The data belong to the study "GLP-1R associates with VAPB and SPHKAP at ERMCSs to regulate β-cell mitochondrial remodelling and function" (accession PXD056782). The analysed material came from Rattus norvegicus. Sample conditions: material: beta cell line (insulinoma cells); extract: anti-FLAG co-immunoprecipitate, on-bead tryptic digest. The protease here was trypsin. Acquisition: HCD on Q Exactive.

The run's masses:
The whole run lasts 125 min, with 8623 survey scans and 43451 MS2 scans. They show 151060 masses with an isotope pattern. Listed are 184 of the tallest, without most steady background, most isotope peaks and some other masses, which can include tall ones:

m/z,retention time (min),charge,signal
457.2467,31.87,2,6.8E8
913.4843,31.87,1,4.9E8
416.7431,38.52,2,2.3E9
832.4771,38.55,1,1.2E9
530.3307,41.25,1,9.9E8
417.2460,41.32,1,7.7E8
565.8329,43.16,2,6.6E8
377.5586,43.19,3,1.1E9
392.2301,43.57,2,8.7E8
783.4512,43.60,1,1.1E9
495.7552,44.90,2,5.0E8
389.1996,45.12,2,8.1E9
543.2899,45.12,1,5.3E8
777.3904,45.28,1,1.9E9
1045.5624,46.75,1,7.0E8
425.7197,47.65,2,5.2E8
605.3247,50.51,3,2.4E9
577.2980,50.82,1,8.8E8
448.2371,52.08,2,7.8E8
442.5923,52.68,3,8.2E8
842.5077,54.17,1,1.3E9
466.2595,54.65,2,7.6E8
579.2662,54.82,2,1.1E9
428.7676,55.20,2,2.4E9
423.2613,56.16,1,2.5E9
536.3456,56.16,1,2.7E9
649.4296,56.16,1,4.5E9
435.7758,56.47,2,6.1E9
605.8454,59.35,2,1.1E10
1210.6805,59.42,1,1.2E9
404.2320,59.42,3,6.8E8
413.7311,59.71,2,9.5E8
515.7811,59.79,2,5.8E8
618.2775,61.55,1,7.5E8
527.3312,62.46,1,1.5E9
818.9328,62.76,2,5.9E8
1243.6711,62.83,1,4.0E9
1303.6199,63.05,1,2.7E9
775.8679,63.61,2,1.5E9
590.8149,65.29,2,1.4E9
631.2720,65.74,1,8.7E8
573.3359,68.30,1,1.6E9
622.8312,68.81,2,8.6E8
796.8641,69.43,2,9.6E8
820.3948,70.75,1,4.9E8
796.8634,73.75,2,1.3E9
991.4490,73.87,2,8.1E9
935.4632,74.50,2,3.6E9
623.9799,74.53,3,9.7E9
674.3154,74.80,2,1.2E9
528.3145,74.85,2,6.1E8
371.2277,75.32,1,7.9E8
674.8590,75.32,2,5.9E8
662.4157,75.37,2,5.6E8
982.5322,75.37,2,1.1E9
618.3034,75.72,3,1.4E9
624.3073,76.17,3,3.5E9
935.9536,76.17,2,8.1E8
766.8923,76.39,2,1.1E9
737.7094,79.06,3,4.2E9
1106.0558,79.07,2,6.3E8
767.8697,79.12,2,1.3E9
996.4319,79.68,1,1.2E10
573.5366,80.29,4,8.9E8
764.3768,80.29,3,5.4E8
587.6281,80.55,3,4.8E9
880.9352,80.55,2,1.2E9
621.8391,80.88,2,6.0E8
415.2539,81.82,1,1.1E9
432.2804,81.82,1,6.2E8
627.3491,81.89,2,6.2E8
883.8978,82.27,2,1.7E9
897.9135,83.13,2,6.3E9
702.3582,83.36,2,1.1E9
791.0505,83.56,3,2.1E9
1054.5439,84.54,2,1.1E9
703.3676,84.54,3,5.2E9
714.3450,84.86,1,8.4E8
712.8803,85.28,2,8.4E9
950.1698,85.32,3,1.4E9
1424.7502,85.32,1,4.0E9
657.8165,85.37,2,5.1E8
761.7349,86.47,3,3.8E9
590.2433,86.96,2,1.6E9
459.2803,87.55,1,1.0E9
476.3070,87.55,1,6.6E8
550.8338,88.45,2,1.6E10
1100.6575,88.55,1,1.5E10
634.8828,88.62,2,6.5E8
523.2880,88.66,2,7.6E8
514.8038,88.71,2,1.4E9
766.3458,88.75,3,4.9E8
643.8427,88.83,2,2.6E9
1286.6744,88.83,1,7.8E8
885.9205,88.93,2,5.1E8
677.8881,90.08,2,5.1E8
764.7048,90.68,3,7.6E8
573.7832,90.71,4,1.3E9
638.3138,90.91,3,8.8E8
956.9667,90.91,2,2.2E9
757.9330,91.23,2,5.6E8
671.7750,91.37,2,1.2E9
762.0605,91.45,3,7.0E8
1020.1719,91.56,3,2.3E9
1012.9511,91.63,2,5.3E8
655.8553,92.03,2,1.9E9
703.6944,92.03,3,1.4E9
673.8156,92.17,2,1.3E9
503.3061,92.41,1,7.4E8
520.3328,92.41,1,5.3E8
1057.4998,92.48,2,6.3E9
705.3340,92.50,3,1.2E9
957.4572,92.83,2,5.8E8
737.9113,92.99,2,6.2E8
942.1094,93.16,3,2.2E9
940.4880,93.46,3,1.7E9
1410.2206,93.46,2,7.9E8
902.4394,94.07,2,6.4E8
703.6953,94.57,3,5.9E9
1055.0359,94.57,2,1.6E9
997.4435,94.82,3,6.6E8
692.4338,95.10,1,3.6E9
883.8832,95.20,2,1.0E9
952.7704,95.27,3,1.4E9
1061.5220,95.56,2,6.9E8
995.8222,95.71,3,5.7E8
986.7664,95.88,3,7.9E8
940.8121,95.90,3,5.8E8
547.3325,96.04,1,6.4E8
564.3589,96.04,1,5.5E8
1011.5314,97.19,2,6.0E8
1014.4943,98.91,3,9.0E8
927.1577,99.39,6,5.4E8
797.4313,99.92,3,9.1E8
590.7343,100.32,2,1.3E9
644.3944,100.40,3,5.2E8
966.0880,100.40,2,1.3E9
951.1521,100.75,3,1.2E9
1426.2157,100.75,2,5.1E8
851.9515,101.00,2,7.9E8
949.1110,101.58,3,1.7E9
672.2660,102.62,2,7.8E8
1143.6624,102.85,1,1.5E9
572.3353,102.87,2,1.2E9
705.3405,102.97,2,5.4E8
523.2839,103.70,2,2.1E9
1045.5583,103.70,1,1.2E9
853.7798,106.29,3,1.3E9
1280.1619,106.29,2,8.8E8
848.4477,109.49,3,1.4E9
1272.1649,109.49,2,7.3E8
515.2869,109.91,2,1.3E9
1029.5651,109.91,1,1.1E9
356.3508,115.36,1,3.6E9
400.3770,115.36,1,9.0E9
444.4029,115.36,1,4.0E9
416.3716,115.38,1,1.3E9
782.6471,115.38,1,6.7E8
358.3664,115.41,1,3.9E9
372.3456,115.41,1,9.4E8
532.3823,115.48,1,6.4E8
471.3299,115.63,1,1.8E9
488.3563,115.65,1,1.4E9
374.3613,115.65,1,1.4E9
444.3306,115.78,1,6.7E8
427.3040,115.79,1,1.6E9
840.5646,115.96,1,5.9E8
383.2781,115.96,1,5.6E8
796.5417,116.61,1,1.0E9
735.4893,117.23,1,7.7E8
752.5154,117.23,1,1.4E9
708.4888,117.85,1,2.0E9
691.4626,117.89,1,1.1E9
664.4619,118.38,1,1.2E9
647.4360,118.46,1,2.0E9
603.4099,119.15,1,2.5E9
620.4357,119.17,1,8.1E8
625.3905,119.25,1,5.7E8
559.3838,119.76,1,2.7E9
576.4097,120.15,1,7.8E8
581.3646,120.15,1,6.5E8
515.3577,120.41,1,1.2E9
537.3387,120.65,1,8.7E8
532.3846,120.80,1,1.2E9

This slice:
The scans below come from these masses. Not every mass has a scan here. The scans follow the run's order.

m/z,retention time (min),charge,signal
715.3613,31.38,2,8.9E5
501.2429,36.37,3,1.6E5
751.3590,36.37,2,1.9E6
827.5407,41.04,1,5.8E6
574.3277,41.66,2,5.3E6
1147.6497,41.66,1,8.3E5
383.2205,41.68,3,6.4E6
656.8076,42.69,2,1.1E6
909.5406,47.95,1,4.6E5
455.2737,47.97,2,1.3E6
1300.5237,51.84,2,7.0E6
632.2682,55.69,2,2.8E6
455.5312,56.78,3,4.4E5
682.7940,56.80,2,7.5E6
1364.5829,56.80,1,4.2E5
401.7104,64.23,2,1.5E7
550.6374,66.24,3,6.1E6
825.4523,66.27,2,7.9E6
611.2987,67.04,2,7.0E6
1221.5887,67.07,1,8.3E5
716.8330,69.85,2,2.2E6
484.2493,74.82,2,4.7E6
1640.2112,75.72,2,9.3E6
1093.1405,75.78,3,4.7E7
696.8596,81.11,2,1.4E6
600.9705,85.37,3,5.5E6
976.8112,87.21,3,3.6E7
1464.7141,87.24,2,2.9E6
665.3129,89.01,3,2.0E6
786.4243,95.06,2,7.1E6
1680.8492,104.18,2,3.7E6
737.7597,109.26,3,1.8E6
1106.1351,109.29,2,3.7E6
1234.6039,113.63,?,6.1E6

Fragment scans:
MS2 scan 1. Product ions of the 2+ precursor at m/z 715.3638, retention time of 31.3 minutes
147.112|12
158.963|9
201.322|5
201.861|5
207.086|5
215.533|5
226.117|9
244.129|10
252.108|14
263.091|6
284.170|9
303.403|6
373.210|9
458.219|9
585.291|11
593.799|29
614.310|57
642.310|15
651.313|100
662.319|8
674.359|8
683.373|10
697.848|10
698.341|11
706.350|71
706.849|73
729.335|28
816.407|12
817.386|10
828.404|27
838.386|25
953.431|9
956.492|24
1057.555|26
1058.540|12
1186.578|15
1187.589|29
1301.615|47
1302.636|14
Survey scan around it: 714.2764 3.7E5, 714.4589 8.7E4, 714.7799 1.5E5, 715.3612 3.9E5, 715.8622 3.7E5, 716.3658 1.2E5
Annotated peaks: nothing assigned
Candidate: no reliable match

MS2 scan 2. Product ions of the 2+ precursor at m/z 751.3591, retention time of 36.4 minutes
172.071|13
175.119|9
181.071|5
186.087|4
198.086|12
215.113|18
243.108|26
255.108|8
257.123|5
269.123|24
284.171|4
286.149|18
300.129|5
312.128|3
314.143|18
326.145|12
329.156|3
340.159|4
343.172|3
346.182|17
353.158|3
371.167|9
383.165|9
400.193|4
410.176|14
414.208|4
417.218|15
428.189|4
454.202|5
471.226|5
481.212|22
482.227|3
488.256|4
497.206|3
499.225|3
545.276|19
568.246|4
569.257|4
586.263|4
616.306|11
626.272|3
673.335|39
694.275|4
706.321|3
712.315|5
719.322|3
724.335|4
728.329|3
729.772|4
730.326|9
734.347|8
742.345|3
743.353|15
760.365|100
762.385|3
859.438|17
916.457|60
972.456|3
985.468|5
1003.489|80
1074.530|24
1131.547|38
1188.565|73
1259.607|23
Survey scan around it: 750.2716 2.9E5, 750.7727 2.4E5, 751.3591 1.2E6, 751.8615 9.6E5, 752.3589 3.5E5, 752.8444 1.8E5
Annotated peaks: 175.119: y1; 346.182: y4; 417.218: y5; 488.256: y6; 545.276: y7; 673.335: y9; 760.365: y10; 859.438: y11; 916.457: y12; 1003.489: y13; 1074.530: y14; 1131.547: y15; 1188.565: y16; 1259.607: y17; 172.071: b3; 243.108: b4; 314.143: b5; 371.167: b6; 428.189: b7; 499.225: b8; 742.345: b11; 215.113: y2-NH3; 329.156: y4-NH3; 400.193: y5-NH3; 471.226: y6-NH3; 353.158: b6-H2O; 410.176: b7-H2O; 481.212: b8-H2O; 568.246: b9-H2O; 724.335: b11-H2O; 286.149: a5; 343.172: a6; 186.087: internal GGA; 257.123: internal GGAA
Candidate: GGGAAGGASGVSGAGAAGGGR (99%)

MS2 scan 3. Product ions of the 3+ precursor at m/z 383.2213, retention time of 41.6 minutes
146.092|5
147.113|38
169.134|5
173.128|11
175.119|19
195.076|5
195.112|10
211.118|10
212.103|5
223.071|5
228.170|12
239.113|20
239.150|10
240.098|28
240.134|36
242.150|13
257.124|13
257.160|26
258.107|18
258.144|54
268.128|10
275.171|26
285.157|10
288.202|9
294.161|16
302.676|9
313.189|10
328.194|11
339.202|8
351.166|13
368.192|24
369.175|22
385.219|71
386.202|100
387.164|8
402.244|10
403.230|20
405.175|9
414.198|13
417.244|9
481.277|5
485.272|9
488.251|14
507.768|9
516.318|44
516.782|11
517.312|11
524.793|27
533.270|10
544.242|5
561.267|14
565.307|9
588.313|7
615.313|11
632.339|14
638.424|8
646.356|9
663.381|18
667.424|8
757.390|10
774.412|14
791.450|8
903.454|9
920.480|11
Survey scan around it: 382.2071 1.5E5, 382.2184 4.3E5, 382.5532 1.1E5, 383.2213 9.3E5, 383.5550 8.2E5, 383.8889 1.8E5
Annotated peaks: 147.113: y1; 275.171: y2; 403.230: y3; 516.318: y4; 663.381: y5; 920.480: y7; 524.793: y8²⁺; 228.170: b2; 485.272: b4; 632.339: b5; 257.160: y2-H2O; 258.144: y2-NH3; 385.219: y3-H2O; 386.202: y3-NH3; 646.356: y5-NH3; 774.412: y6-NH3; 903.454: y7-NH3; 339.202: b3-H2O; 615.313: b5-NH3; 240.098: internal EQ-H2O; 242.150: internal LQ; 257.124: internal QQ; 258.107: internal EQ; 387.164: internal EQF-H2O; 405.175: internal EQF; 533.270: internal KEQF
Candidate: VKEQFLQQK (99%)

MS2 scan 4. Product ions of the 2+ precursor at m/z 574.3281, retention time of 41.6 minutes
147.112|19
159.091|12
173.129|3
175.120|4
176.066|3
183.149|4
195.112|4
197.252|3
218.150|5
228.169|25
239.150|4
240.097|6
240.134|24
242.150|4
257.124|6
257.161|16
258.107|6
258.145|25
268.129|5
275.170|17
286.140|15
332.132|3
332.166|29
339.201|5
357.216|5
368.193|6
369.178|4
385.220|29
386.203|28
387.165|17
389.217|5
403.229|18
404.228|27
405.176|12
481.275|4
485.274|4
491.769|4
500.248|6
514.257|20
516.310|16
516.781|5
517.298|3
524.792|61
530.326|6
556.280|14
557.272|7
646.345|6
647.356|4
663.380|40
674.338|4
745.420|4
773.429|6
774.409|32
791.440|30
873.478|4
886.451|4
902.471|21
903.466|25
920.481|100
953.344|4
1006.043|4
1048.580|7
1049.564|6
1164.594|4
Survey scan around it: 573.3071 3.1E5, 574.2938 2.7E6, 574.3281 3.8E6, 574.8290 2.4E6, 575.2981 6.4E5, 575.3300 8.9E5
The same neutral mass as scan 3, at another charge and at about the same time. Shared peaks include that scan's b4, y1, y2, y3, y4, y5, y7 and y8²⁺.
Annotated peaks: 147.112: y1; 275.170: y2; 403.229: y3; 516.310: y4; 663.380: y5; 791.440: y6; 920.481: y7; 1048.580: y8; 524.792: y8²⁺; 228.169: b2; 357.216: b3; 485.274: b4; 745.420: b6; 873.478: b7; 257.161: y2-H2O; 258.145: y2-NH3; 385.220: y3-H2O; 386.203: y3-NH3; 646.345: y5-NH3; 774.409: y6-NH3; 902.471: y7-H2O; 903.466: y7-NH3; 339.201: b3-H2O; 240.097: internal EQ-H2O; 242.150: internal LQ; 257.124: internal QQ; 258.107: internal EQ; 387.165: internal EQF-H2O; 389.217: internal QFL; 405.176: internal EQF
Candidate: VKEQFLQQK (99%)

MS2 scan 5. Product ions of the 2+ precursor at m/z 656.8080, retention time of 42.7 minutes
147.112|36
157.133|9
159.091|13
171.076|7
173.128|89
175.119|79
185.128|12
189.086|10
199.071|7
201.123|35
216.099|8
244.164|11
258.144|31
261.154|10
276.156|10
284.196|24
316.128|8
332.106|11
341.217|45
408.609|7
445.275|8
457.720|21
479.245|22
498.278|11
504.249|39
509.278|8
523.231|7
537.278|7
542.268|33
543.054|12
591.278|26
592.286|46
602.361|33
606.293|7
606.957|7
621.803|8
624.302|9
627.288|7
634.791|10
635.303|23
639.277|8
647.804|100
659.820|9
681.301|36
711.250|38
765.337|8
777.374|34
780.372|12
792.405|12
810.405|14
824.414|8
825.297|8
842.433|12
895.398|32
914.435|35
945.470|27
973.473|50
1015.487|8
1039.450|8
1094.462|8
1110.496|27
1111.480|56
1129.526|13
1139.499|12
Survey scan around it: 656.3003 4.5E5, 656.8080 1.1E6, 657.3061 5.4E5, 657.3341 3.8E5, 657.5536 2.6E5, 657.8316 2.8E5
Annotated peaks: 147.112: y1; 479.245: y5; 681.301: y7; 780.372: y8; 895.398: y9; 1111.480: y11; 201.123: b2; 173.128: a2; 332.106: internal SED
Candidate: SLSEDVSDSGTSK picked at isotope +1 (90%)

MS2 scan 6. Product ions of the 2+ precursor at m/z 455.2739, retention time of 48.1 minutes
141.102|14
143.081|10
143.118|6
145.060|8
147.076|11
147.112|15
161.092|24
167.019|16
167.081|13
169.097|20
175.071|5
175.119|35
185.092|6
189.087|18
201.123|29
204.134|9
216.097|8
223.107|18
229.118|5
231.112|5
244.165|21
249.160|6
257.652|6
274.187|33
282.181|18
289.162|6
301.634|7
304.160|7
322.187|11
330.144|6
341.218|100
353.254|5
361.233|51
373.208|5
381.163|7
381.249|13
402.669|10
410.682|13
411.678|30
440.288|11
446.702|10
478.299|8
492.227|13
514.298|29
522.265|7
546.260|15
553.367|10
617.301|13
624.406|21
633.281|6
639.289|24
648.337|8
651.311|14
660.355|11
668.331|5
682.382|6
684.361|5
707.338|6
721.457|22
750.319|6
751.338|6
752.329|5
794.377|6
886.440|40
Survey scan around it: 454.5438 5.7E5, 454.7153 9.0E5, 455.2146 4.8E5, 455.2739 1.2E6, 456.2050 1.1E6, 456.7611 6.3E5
Annotated peaks: 147.112: y1; 244.165: y2; 341.218: y3; 440.288: y4; 553.367: y5; 624.406: y6; 721.457: y7; 361.233: y7²⁺; 189.087: b2; 161.092: a2; 282.181: internal PAI; 381.249: internal PAIV; 478.299: internal PAIVP
Candidate: TSPAIVPPK (99%)

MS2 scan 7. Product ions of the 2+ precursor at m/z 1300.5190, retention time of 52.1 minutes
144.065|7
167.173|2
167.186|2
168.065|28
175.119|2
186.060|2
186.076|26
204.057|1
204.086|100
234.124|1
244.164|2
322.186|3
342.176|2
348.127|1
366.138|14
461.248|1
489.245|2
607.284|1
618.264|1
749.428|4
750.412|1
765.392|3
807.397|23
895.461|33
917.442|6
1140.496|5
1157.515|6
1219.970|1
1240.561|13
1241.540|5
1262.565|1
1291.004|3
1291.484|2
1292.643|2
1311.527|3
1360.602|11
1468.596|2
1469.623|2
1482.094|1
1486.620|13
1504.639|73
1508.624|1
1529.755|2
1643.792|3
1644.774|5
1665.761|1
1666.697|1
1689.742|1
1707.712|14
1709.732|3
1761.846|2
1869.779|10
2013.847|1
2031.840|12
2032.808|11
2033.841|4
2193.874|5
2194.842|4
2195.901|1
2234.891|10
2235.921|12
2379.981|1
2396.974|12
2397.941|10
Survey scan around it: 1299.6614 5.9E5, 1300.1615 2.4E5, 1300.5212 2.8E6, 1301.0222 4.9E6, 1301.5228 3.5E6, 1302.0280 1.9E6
Annotated peaks: nothing assigned
Candidate: not identified

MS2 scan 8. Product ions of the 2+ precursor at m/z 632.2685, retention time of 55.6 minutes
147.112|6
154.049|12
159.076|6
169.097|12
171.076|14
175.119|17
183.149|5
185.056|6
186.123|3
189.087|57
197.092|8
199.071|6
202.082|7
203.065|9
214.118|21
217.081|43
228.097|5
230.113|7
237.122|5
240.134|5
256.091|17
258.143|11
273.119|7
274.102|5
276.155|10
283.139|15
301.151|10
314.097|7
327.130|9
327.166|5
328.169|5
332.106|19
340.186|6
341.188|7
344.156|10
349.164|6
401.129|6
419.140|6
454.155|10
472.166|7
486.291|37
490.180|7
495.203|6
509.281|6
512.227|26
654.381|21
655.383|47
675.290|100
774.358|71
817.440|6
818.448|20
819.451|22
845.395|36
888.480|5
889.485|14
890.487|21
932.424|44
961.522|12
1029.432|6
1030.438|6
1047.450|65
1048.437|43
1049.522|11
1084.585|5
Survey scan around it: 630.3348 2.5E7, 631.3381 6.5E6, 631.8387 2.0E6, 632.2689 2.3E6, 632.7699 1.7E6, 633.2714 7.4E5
Annotated peaks: 175.119: y1; 349.164: y3; 512.227: y4; 675.290: y5; 774.358: y6; 845.395: y7; 932.424: y8; 1047.450: y9; 217.081: b2; 332.106: b3; 419.140: b4; 490.180: b5; 495.203: y4-NH3; 199.071: b2-H2O; 314.097: b3-H2O; 401.129: b4-H2O; 472.166: b5-H2O; 189.087: a2; 159.076: internal SA; 185.056: internal DS-H2O; 203.065: internal DS; 240.134: internal SAV-H2O; 256.091: internal DSA-H2O; 258.143: internal SAV; 274.102: internal DSA; 327.130: internal YY
Candidate: SEDSAVYYCAR (99%)

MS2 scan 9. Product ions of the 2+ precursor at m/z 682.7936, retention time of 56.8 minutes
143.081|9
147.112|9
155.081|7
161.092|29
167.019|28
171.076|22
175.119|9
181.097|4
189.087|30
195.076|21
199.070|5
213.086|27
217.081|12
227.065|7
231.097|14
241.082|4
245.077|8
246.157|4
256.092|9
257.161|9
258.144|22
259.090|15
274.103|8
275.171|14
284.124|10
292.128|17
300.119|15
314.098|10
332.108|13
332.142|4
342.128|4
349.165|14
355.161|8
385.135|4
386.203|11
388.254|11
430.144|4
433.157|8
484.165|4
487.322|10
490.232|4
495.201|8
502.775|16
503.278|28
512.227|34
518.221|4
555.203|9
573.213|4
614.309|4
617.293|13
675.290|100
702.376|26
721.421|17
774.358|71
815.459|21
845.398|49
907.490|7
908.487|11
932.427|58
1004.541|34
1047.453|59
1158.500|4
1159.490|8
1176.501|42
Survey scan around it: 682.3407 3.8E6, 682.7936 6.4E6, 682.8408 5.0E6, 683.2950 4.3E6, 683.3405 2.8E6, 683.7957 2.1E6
Against scan 8, this peptide measures about 101.05 Da heavier. The peaks in common include scan 8's y1, y3, y4, y5, y6, y7, y8 and y9. Moved by the same mass: scan 8's b3 to 433.157 (b4 here).
Annotated peaks: 175.119: y1; 246.157: y2; 349.165: y3; 512.227: y4; 675.290: y5; 774.358: y6; 845.398: y7; 932.427: y8; 1047.453: y9; 1176.501: y10; 189.087: b2; 433.157: b4; 332.142: y3-NH3; 495.201: y4-NH3; 1158.500: y10-H2O; 171.076: b2-H2O; 300.119: b3-H2O; 573.213: b6-H2O; 161.092: a2; 199.070: internal SE-H2O; 217.081: internal SE; 227.065: internal ED-H2O; 245.077: internal ED; 256.092: internal DSA-H2O; 258.144: internal SAV; 274.103: internal DSA; 314.098: internal SED-H2O; 332.108: internal SED; 430.144: internal YYC
Candidate: TSEDSAVYYCAR (99%)

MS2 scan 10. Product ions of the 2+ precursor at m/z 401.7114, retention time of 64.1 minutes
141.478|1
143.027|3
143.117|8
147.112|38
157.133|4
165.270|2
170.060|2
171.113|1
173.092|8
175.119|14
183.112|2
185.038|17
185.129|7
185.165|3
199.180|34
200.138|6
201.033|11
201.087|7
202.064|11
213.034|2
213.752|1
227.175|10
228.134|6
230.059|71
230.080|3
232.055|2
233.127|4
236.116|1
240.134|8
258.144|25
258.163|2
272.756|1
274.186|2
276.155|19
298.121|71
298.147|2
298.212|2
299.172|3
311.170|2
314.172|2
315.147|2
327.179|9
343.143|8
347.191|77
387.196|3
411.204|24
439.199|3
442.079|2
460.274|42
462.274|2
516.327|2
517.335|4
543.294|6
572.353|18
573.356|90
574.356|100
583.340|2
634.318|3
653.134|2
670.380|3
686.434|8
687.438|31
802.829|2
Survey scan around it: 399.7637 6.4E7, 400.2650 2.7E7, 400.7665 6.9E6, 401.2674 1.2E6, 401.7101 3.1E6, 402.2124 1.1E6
Annotated peaks: nothing assigned
Candidate: unidentified

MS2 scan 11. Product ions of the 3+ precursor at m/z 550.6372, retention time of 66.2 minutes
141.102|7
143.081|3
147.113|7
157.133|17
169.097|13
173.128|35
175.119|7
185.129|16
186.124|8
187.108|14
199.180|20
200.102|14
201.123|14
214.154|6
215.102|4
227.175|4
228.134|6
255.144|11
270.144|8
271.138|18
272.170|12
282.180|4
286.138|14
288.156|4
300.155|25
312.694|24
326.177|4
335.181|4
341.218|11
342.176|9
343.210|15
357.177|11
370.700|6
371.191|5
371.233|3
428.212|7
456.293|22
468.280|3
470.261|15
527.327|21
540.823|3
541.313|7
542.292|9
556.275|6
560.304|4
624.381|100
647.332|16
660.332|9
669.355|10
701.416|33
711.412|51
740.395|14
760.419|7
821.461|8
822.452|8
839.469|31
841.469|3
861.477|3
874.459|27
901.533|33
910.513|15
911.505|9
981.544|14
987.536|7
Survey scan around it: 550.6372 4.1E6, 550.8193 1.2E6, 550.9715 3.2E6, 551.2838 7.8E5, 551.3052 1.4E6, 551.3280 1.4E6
Annotated peaks: 175.119: y1; 272.170: y2; 343.210: y3; 456.293: y4; 527.327: y5; 624.381: y6; 312.694: y6²⁺; 711.412: y7; 839.469: y8; 910.513: y9; 981.544: y10; 185.129: b2; 300.155: b3; 470.261: b5; 669.355: b7; 740.395: b8; 255.144: y2-NH3; 326.177: y3-NH3; 821.461: y8-H2O; 822.452: y8-NH3; 157.133: a2; 141.102: internal PA-CO; 143.081: internal AA; 169.097: internal PA; 187.108: internal DV-CO; 200.102: internal AQ; 215.102: internal DV; 271.138: internal AAQ; 282.180: internal PAL; 286.138: internal ADV; 342.176: internal AAQA; 357.177: internal ADVA
Candidate: LADVAAQAAQSPALAPR (99%)
Probably mixed in: ILNLSGNELK, charge 2, m/z 550.82; its peaks: 147.113: y1; 227.175: b2; 341.218: b3; 560.304: y5; 647.332: y6; 760.419: y7; 874.459: y8

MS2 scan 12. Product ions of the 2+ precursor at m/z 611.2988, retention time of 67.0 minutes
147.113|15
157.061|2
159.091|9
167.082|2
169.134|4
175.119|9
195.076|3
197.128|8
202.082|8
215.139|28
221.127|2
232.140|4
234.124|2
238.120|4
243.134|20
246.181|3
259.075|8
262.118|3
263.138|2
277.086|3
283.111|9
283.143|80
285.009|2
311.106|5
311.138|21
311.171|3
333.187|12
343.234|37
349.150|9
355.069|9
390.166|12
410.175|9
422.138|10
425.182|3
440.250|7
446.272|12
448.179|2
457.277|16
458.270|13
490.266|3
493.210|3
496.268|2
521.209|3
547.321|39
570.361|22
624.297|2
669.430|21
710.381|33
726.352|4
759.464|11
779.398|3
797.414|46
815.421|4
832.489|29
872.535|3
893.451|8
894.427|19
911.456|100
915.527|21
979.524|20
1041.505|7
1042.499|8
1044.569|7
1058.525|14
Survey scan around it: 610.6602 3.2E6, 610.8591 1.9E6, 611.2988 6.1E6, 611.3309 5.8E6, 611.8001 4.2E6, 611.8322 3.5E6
Annotated peaks: 175.119: y1; 232.140: y2; 333.187: y3; 446.272: y4; 547.321: y5; 710.381: y6; 797.414: y7; 911.456: y8; 1058.525: y9; 311.138: b2; 425.182: b3; 779.398: y7-H2O; 893.451: y8-H2O; 894.427: y8-NH3; 1041.505: y9-NH3; 283.143: a2; 197.128: internal TL-H2O; 202.082: internal NS; 215.139: internal TL; 234.124: internal FN-CO; 262.118: internal FN; 349.150: internal FNS; 1042.499: y9-NH3 13C
Candidate: YFNSYTLTGR (99%)
Probably mixed in: LEM[Oxidation]YVLNPVK, charge 2, m/z 611.33; its peaks: 147.113: y1; 243.134: b2; 246.181: y2; 343.234: y3; 390.166: b3; 457.277: y4; 570.361: y5; 669.430: y6; 832.489: y7; 979.524: y8

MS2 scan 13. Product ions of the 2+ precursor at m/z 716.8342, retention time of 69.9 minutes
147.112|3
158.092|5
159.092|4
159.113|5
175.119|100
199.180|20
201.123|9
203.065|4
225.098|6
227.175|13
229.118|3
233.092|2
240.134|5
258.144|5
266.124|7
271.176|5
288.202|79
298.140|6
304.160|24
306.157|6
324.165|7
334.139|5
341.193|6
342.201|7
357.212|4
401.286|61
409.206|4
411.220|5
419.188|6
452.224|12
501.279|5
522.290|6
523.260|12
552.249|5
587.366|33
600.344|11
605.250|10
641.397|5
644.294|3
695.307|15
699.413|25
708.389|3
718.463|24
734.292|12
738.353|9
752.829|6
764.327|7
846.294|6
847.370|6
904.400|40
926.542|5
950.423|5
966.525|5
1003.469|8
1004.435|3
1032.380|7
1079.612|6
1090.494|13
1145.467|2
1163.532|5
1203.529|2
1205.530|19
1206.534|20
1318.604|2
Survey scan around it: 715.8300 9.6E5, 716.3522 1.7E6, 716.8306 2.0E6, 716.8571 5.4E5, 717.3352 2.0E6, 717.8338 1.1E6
Annotated peaks: 175.119: y1; 288.202: y2; 401.286: y3; 587.366: y4; 738.353: y5; 324.165: b3; 452.224: b4; 523.260: b5; 695.307: b7; 846.294: b8; 1032.380: b9; 1145.467: b10; 158.092: y1-NH3; 271.176: y2-NH3; 306.157: b3-H2O; 159.113: a2; 199.180: internal LI-CO; 225.098: internal SH; 227.175: internal LI; 266.124: internal HQ; 159.092: imm W
Candidate: VSHQAGDC[Trioxidation]WLIR (90%)

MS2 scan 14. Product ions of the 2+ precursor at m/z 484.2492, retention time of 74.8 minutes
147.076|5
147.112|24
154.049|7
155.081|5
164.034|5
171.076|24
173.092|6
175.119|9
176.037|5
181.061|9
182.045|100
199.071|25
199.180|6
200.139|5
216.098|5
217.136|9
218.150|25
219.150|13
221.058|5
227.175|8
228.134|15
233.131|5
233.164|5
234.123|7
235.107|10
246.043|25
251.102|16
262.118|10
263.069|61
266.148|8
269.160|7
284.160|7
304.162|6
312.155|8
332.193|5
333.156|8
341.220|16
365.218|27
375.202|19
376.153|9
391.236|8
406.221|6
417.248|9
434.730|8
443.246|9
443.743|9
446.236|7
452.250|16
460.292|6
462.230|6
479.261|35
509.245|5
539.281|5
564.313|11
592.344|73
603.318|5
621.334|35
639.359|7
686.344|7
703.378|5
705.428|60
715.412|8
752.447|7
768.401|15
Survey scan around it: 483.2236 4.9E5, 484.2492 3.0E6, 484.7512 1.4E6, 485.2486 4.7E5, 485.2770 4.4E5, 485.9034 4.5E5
Annotated peaks: 147.112: y1; 218.150: y2; 365.218: y3; 479.261: y4; 592.344: y5; 705.428: y6; 263.069: b2; 376.153: b3; 200.139: y2-H2O; 462.230: y4-NH3; 199.071: b2-CH4SO; 312.155: b3-CH4SO; 539.281: b5-CH4SO; 452.250: prec-CH4SO²⁺; 333.156: internal NFA; 341.220: internal ILN; 375.202: internal LNF; 446.236: internal LNFA
Candidate: DM[Oxidation]ILNFAK (99%)

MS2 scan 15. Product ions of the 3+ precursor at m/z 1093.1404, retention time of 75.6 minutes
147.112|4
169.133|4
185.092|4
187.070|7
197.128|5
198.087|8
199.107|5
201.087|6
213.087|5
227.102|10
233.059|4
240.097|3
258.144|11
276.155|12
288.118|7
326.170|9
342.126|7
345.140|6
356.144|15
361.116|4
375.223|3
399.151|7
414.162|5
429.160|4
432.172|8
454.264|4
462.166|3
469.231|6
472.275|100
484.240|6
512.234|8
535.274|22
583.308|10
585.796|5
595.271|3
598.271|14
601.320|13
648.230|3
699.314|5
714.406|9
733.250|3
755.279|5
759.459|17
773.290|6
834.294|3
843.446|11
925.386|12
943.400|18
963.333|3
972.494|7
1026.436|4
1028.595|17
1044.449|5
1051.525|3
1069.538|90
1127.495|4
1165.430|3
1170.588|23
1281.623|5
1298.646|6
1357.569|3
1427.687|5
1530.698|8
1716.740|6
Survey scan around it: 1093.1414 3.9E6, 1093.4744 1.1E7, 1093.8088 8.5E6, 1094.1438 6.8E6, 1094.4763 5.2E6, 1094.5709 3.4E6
Annotated peaks: 147.112: y1; 276.155: y2; 375.223: y3; 472.275: y4; 601.320: y5; 714.406: y6; 843.446: y7; 972.494: y8; 1069.538: y9; 535.274: y9²⁺; 1170.588: y10; 585.796: y10²⁺; 1298.646: y11; 1427.687: y12; 1530.698: y13; 345.140: b4; 432.172: b5; 773.290: b8; 943.400: b10; 1044.449: b11; 258.144: y2-H2O; 454.264: y4-H2O; 583.308: y5-H2O; 1051.525: y9-H2O; 1281.623: y11-NH3; 198.087: b3-H2O; 414.162: b5-H2O; 755.279: b8-H2O; 925.386: b10-H2O; 1026.436: b11-H2O; 1357.569: b14-H2O; 169.133: internal PV-CO; 185.092: internal SP; 187.070: internal EG; 197.128: internal PV; 199.107: internal TP; 201.087: internal AE; 213.087: internal PD; 227.102: internal PE; 233.059: internal EC; 288.118: internal SAE; 326.170: internal EPV; 342.126: internal PDE; 356.144: internal PEE; 361.116: internal CEQ; 399.151: internal PDEG; 429.160: internal ESPD; 462.166: internal CEQT; 469.231: internal PEEL; 512.234: internal PDEGI; 598.271: internal PEELE
Candidate: GSAESPDEGITTTEGEGECEQTPEELEPVEK (99%)

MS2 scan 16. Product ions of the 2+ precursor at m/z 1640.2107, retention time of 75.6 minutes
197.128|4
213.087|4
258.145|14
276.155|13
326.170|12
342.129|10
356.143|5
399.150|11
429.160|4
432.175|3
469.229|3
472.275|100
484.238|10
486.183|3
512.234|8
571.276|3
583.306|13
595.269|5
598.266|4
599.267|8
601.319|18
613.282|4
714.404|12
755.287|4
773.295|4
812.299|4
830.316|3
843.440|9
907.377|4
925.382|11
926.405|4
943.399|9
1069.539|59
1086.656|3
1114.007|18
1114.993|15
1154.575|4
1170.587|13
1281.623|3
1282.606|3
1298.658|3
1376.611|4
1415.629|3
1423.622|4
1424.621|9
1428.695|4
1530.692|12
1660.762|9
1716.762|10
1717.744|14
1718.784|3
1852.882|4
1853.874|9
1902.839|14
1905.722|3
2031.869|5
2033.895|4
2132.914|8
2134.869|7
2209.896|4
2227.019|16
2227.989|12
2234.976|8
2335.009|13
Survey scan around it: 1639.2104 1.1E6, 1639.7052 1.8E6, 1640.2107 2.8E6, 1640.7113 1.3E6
Annotated peaks: 276.155: y2; 472.275: y4; 601.319: y5; 714.404: y6; 843.440: y7; 1069.539: y9; 1170.587: y10; 1530.692: y13; 1716.762: y15; 1902.839: y17; 2031.869: y18; 2132.914: y19; 2335.009: y21; 1423.622: y26²⁺; 432.175: b5; 773.295: b8; 830.316: b9; 943.399: b10; 258.145: y2-H2O; 583.306: y5-H2O; 1281.623: y11-NH3; 755.287: b8-H2O; 812.299: b9-H2O; 925.382: b10-H2O; 197.128: internal PV; 213.087: internal PD; 326.170: internal EPV; 342.129: internal PDE; 356.143: internal PEE; 399.150: internal PDEG; 429.160: internal ESPD; 469.229: internal PEEL; 512.234: internal PDEGI; 613.282: internal PDEGIT
Candidate: GSAESPDEGITTTEGEGECEQTPEELEPVEK picked at isotope +2 (99%)

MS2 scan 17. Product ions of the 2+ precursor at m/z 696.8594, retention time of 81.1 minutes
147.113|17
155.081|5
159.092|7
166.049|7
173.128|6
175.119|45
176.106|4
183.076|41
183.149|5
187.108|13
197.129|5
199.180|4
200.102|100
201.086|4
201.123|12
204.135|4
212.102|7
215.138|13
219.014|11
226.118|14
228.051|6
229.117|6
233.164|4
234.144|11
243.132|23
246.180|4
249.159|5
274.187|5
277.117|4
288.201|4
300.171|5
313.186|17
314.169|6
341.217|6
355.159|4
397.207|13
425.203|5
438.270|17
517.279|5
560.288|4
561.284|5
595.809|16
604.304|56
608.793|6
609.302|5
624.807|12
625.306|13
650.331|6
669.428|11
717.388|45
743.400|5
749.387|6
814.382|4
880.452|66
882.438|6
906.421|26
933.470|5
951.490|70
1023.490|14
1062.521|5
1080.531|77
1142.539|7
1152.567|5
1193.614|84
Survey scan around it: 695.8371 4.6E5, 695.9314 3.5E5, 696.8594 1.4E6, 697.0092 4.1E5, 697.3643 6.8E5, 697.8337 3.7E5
Annotated peaks: 175.119: y1; 604.304: y5; 717.388: y6; 880.452: y7; 951.490: y8; 1080.531: y9; 1193.614: y10; 200.102: b2; 313.186: b3; 933.470: y8-H2O; 1062.521: y9-H2O; 183.076: b2-NH3; 425.203: b4-NH3; 173.128: internal IS-CO; 201.086: internal EA; 201.123: internal IS; 215.138: internal LE-CO; 229.117: internal LD; 243.132: internal LE; 314.169: internal LEA
Candidate: AQLEAYISNLDR (99%)

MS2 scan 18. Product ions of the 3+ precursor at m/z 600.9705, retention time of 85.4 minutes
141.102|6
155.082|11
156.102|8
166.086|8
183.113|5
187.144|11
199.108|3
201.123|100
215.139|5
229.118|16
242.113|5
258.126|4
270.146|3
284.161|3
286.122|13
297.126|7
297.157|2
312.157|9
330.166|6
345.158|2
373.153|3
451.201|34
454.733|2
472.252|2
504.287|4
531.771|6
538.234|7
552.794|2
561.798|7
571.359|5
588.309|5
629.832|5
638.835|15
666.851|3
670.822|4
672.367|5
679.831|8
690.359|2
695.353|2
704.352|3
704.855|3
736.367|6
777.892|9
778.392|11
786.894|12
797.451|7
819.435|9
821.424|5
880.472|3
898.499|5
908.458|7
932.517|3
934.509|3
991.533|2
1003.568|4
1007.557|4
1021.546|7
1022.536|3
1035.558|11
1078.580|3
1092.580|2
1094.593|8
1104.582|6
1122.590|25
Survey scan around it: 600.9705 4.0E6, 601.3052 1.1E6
Annotated peaks: 166.086: y1; 297.126: y2; 451.201: y4; 538.234: y5; 679.831: y12²⁺; 736.367: y13²⁺; 786.894: y14²⁺; 229.118: b2; 330.166: b3; 670.822: y12-H2O²⁺; 777.892: y14-H2O²⁺; 312.157: b3-H2O; 1007.557: b9-H2O; 666.851: b12-H2O²⁺; 201.123: a2; 155.082: internal PG; 187.144: internal IT-CO; 215.139: internal IT; 242.113: internal SPG; 286.122: internal PGM; 373.153: internal SPGM; 778.392: y14-H2O²⁺ 13C
Candidate: DITLSIRPETHSPGMF (90%)

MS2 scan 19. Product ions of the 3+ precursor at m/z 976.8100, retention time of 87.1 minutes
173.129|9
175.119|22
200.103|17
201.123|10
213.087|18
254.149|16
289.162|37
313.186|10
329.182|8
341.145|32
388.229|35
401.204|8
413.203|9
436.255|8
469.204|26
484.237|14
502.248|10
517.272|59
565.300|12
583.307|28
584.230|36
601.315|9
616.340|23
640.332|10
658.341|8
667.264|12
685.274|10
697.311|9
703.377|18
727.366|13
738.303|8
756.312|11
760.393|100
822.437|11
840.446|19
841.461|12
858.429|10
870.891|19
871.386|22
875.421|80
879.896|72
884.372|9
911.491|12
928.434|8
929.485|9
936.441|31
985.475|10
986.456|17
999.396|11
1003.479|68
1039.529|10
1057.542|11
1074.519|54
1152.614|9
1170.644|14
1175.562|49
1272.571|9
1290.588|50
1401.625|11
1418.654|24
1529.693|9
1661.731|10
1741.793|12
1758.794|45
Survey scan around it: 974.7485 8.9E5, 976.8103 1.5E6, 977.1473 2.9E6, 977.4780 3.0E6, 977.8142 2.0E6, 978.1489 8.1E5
Annotated peaks: 175.119: y1; 289.162: y2; 388.229: y3; 517.272: y4; 616.340: y5; 703.377: y6; 760.393: y7; 875.421: y8; 1003.479: y9; 1074.519: y10; 1175.562: y11; 1290.588: y12; 1418.654: y13; 1661.731: y15; 1758.794: y16; 879.896: y16²⁺; 936.441: y17²⁺; 401.204: b4; 502.248: b5; 601.315: b6; 658.341: b7; 929.485: b10; 1057.542: b11; 1170.644: b12; 985.475: y9-H2O; 986.456: y9-NH3; 1272.571: y12-H2O; 1401.625: y13-NH3; 1529.693: y14-NH3; 870.891: y16-H2O²⁺; 871.386: y16-NH3²⁺; 254.149: b3-H2O; 484.237: b5-H2O; 583.307: b6-H2O; 640.332: b7-H2O; 727.366: b8-H2O; 840.446: b9-H2O; 911.491: b10-H2O; 1039.529: b11-H2O; 1152.614: b12-H2O; 173.129: internal SL-CO; 200.103: internal AQ; 201.123: internal SL; 213.087: internal PD; 313.186: internal LAQ; 329.182: internal GSLA; 341.145: internal PDQ; 469.204: internal PDQQ; 584.230: internal PDQQD; 685.274: internal PDQQDT
Candidate: ASLETVGSLAQLPDQQDTAQDGSVEVNR (99%)

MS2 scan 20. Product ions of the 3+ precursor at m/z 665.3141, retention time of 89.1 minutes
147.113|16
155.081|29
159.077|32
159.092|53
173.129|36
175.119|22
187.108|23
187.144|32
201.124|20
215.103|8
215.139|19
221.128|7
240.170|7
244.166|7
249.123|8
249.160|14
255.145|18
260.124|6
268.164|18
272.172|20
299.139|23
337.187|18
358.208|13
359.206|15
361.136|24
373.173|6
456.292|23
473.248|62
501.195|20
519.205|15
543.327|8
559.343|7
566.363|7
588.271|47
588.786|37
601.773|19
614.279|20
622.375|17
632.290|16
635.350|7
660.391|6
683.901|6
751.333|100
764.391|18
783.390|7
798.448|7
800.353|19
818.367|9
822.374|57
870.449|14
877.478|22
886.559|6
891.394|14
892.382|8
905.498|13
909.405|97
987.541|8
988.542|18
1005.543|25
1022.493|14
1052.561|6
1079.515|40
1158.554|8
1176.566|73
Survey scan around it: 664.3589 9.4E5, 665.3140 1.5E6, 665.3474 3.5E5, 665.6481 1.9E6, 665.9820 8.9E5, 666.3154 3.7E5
Annotated peaks: 175.119: y1; 272.172: y2; 359.206: y3; 473.248: y4; 588.271: y5; 751.333: y6; 822.374: y7; 909.405: y8; 1022.493: y9; 1079.515: y10; 1176.566: y11; 588.786: y11²⁺; 159.077: b2; 260.124: b3; 519.205: b6; 632.290: b7; 818.367: b8; 255.145: y2-NH3; 891.394: y8-H2O; 892.382: y8-NH3; 1158.554: y11-H2O; 501.195: b6-H2O; 614.279: b7-H2O; 800.353: b8-H2O; 155.081: internal PG; 173.129: internal LS-CO; 201.124: internal LS; 268.164: internal PGL; 361.136: internal TSGD; 373.173: internal SGDI; 159.092: imm W
Candidate: SATSGDIWPGLSAYDNSPR (99%)

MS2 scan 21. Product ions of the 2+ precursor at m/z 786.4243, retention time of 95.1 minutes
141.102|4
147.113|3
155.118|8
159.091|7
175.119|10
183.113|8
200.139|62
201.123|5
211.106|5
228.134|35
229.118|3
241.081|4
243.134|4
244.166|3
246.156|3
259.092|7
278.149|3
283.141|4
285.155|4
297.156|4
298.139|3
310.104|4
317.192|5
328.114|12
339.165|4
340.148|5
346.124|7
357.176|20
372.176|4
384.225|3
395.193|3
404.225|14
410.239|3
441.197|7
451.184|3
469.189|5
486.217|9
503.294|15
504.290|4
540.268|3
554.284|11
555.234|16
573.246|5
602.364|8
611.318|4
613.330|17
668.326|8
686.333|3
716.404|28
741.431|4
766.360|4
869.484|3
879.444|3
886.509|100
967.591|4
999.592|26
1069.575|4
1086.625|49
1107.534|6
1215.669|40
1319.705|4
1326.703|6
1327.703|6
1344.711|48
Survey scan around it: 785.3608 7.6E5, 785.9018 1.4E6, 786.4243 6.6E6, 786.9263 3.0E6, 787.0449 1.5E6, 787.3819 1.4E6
Annotated peaks: 175.119: y1; 246.156: y2; 317.192: y3; 404.225: y4; 503.294: y5; 602.364: y6; 716.404: y7; 886.509: y9; 999.592: y10; 1086.625: y11; 1215.669: y12; 1344.711: y13; 228.134: b2; 357.176: b3; 486.217: b4; 573.246: b5; 686.333: b6; 869.484: y9-NH3; 211.106: b2-NH3; 339.165: b3-H2O; 340.148: b3-NH3; 469.189: b4-NH3; 555.234: b5-H2O; 668.326: b6-H2O; 200.139: a2; 183.113: internal SI-H2O; 201.123: internal SI; 241.081: internal EE-H2O; 243.134: internal IE; 259.092: internal EE; 285.155: internal VAN; 328.114: internal EES-H2O; 346.124: internal EES; 372.176: internal IEE; 384.225: internal VANV
Candidate: NIEESIVANVVSAAR (99%)

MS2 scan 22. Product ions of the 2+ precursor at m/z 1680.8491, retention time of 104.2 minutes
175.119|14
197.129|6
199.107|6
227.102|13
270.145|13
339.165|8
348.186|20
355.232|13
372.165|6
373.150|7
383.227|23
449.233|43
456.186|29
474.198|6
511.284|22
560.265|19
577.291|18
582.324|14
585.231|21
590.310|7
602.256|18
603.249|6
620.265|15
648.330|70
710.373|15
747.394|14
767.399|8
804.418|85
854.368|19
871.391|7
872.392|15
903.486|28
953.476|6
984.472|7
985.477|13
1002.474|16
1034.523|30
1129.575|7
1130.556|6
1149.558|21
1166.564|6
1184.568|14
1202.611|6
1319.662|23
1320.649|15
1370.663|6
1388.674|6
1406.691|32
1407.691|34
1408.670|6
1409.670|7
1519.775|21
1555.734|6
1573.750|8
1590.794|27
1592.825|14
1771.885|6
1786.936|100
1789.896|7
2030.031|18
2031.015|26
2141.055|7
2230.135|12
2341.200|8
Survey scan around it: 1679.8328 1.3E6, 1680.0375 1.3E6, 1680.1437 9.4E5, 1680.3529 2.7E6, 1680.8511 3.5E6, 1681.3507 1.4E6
Annotated peaks: nothing assigned
Candidate: no reliable match

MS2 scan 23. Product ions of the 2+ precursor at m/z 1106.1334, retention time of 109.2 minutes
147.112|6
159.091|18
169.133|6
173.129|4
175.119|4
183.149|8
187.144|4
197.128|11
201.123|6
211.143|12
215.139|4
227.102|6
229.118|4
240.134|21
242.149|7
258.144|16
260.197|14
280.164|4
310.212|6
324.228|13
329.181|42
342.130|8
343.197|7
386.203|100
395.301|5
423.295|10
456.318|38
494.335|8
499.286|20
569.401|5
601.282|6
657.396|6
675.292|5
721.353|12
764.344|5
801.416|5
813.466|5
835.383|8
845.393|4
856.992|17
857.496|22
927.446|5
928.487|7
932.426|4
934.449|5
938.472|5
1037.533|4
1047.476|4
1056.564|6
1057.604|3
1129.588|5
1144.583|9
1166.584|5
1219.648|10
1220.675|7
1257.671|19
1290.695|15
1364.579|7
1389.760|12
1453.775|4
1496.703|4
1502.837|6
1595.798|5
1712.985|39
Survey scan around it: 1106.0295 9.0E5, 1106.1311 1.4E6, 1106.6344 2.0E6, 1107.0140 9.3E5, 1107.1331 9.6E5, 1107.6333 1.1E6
Annotated peaks: 147.112: y1; 260.197: y2; 456.318: y4; 569.401: y5; 813.466: y7; 1219.648: y10; 1290.695: y11; 1389.760: y12; 1502.837: y13; 1712.985: y15; 856.992: y15²⁺; 258.144: b2; 329.181: b3; 386.203: b4; 499.286: b5; 240.134: b2-H2O; 169.133: internal PV-CO; 183.149: internal LP-CO; 197.128: internal PV; 211.143: internal LP; 242.149: internal LAG; 310.212: internal IPV; 324.228: internal LPL; 423.295: internal PLLV; 494.335: internal PLLVA; 657.396: internal PLLVAY; 857.496: y15²⁺ 13C
Candidate: [Carbamyl]-TLAGLPLLVAYKDDEIPVLK (90%)

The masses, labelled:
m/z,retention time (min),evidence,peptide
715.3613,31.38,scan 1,unknown
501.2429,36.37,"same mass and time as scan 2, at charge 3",GGGAAGGASGVSGAGAAGGGR
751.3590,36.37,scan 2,GGGAAGGASGVSGAGAAGGGR
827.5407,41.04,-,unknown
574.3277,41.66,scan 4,VKEQFLQQK
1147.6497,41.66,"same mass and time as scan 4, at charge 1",VKEQFLQQK
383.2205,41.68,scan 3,VKEQFLQQK
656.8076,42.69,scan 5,SLSEDVSDSGTSK picked at isotope +1
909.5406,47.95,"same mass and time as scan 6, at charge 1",TSPAIVPPK
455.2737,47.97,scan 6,TSPAIVPPK
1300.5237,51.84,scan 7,unknown
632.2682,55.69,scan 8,SEDSAVYYCAR
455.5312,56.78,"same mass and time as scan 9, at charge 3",TSEDSAVYYCAR
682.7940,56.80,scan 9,TSEDSAVYYCAR
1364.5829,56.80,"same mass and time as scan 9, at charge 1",TSEDSAVYYCAR
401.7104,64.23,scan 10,unknown
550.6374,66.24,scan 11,LADVAAQAAQSPALAPR
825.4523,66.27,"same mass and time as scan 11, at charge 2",LADVAAQAAQSPALAPR
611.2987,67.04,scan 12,YFNSYTLTGR
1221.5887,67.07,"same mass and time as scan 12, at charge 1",YFNSYTLTGR
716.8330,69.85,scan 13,VSHQAGDC[Trioxidation]WLIR
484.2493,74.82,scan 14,DM[Oxidation]ILNFAK
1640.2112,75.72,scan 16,GSAESPDEGITTTEGEGECEQTPEELEPVEK picked at isotope +2
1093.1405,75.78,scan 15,GSAESPDEGITTTEGEGECEQTPEELEPVEK
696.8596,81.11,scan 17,AQLEAYISNLDR
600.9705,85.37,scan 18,DITLSIRPETHSPGMF
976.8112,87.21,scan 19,ASLETVGSLAQLPDQQDTAQDGSVEVNR
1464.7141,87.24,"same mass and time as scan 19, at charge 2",ASLETVGSLAQLPDQQDTAQDGSVEVNR
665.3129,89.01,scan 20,SATSGDIWPGLSAYDNSPR
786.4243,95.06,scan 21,NIEESIVANVVSAAR
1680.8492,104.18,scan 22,unknown
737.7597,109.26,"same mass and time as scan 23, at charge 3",[Carbamyl]-TLAGLPLLVAYKDDEIPVLK
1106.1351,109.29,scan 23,[Carbamyl]-TLAGLPLLVAYKDDEIPVLK
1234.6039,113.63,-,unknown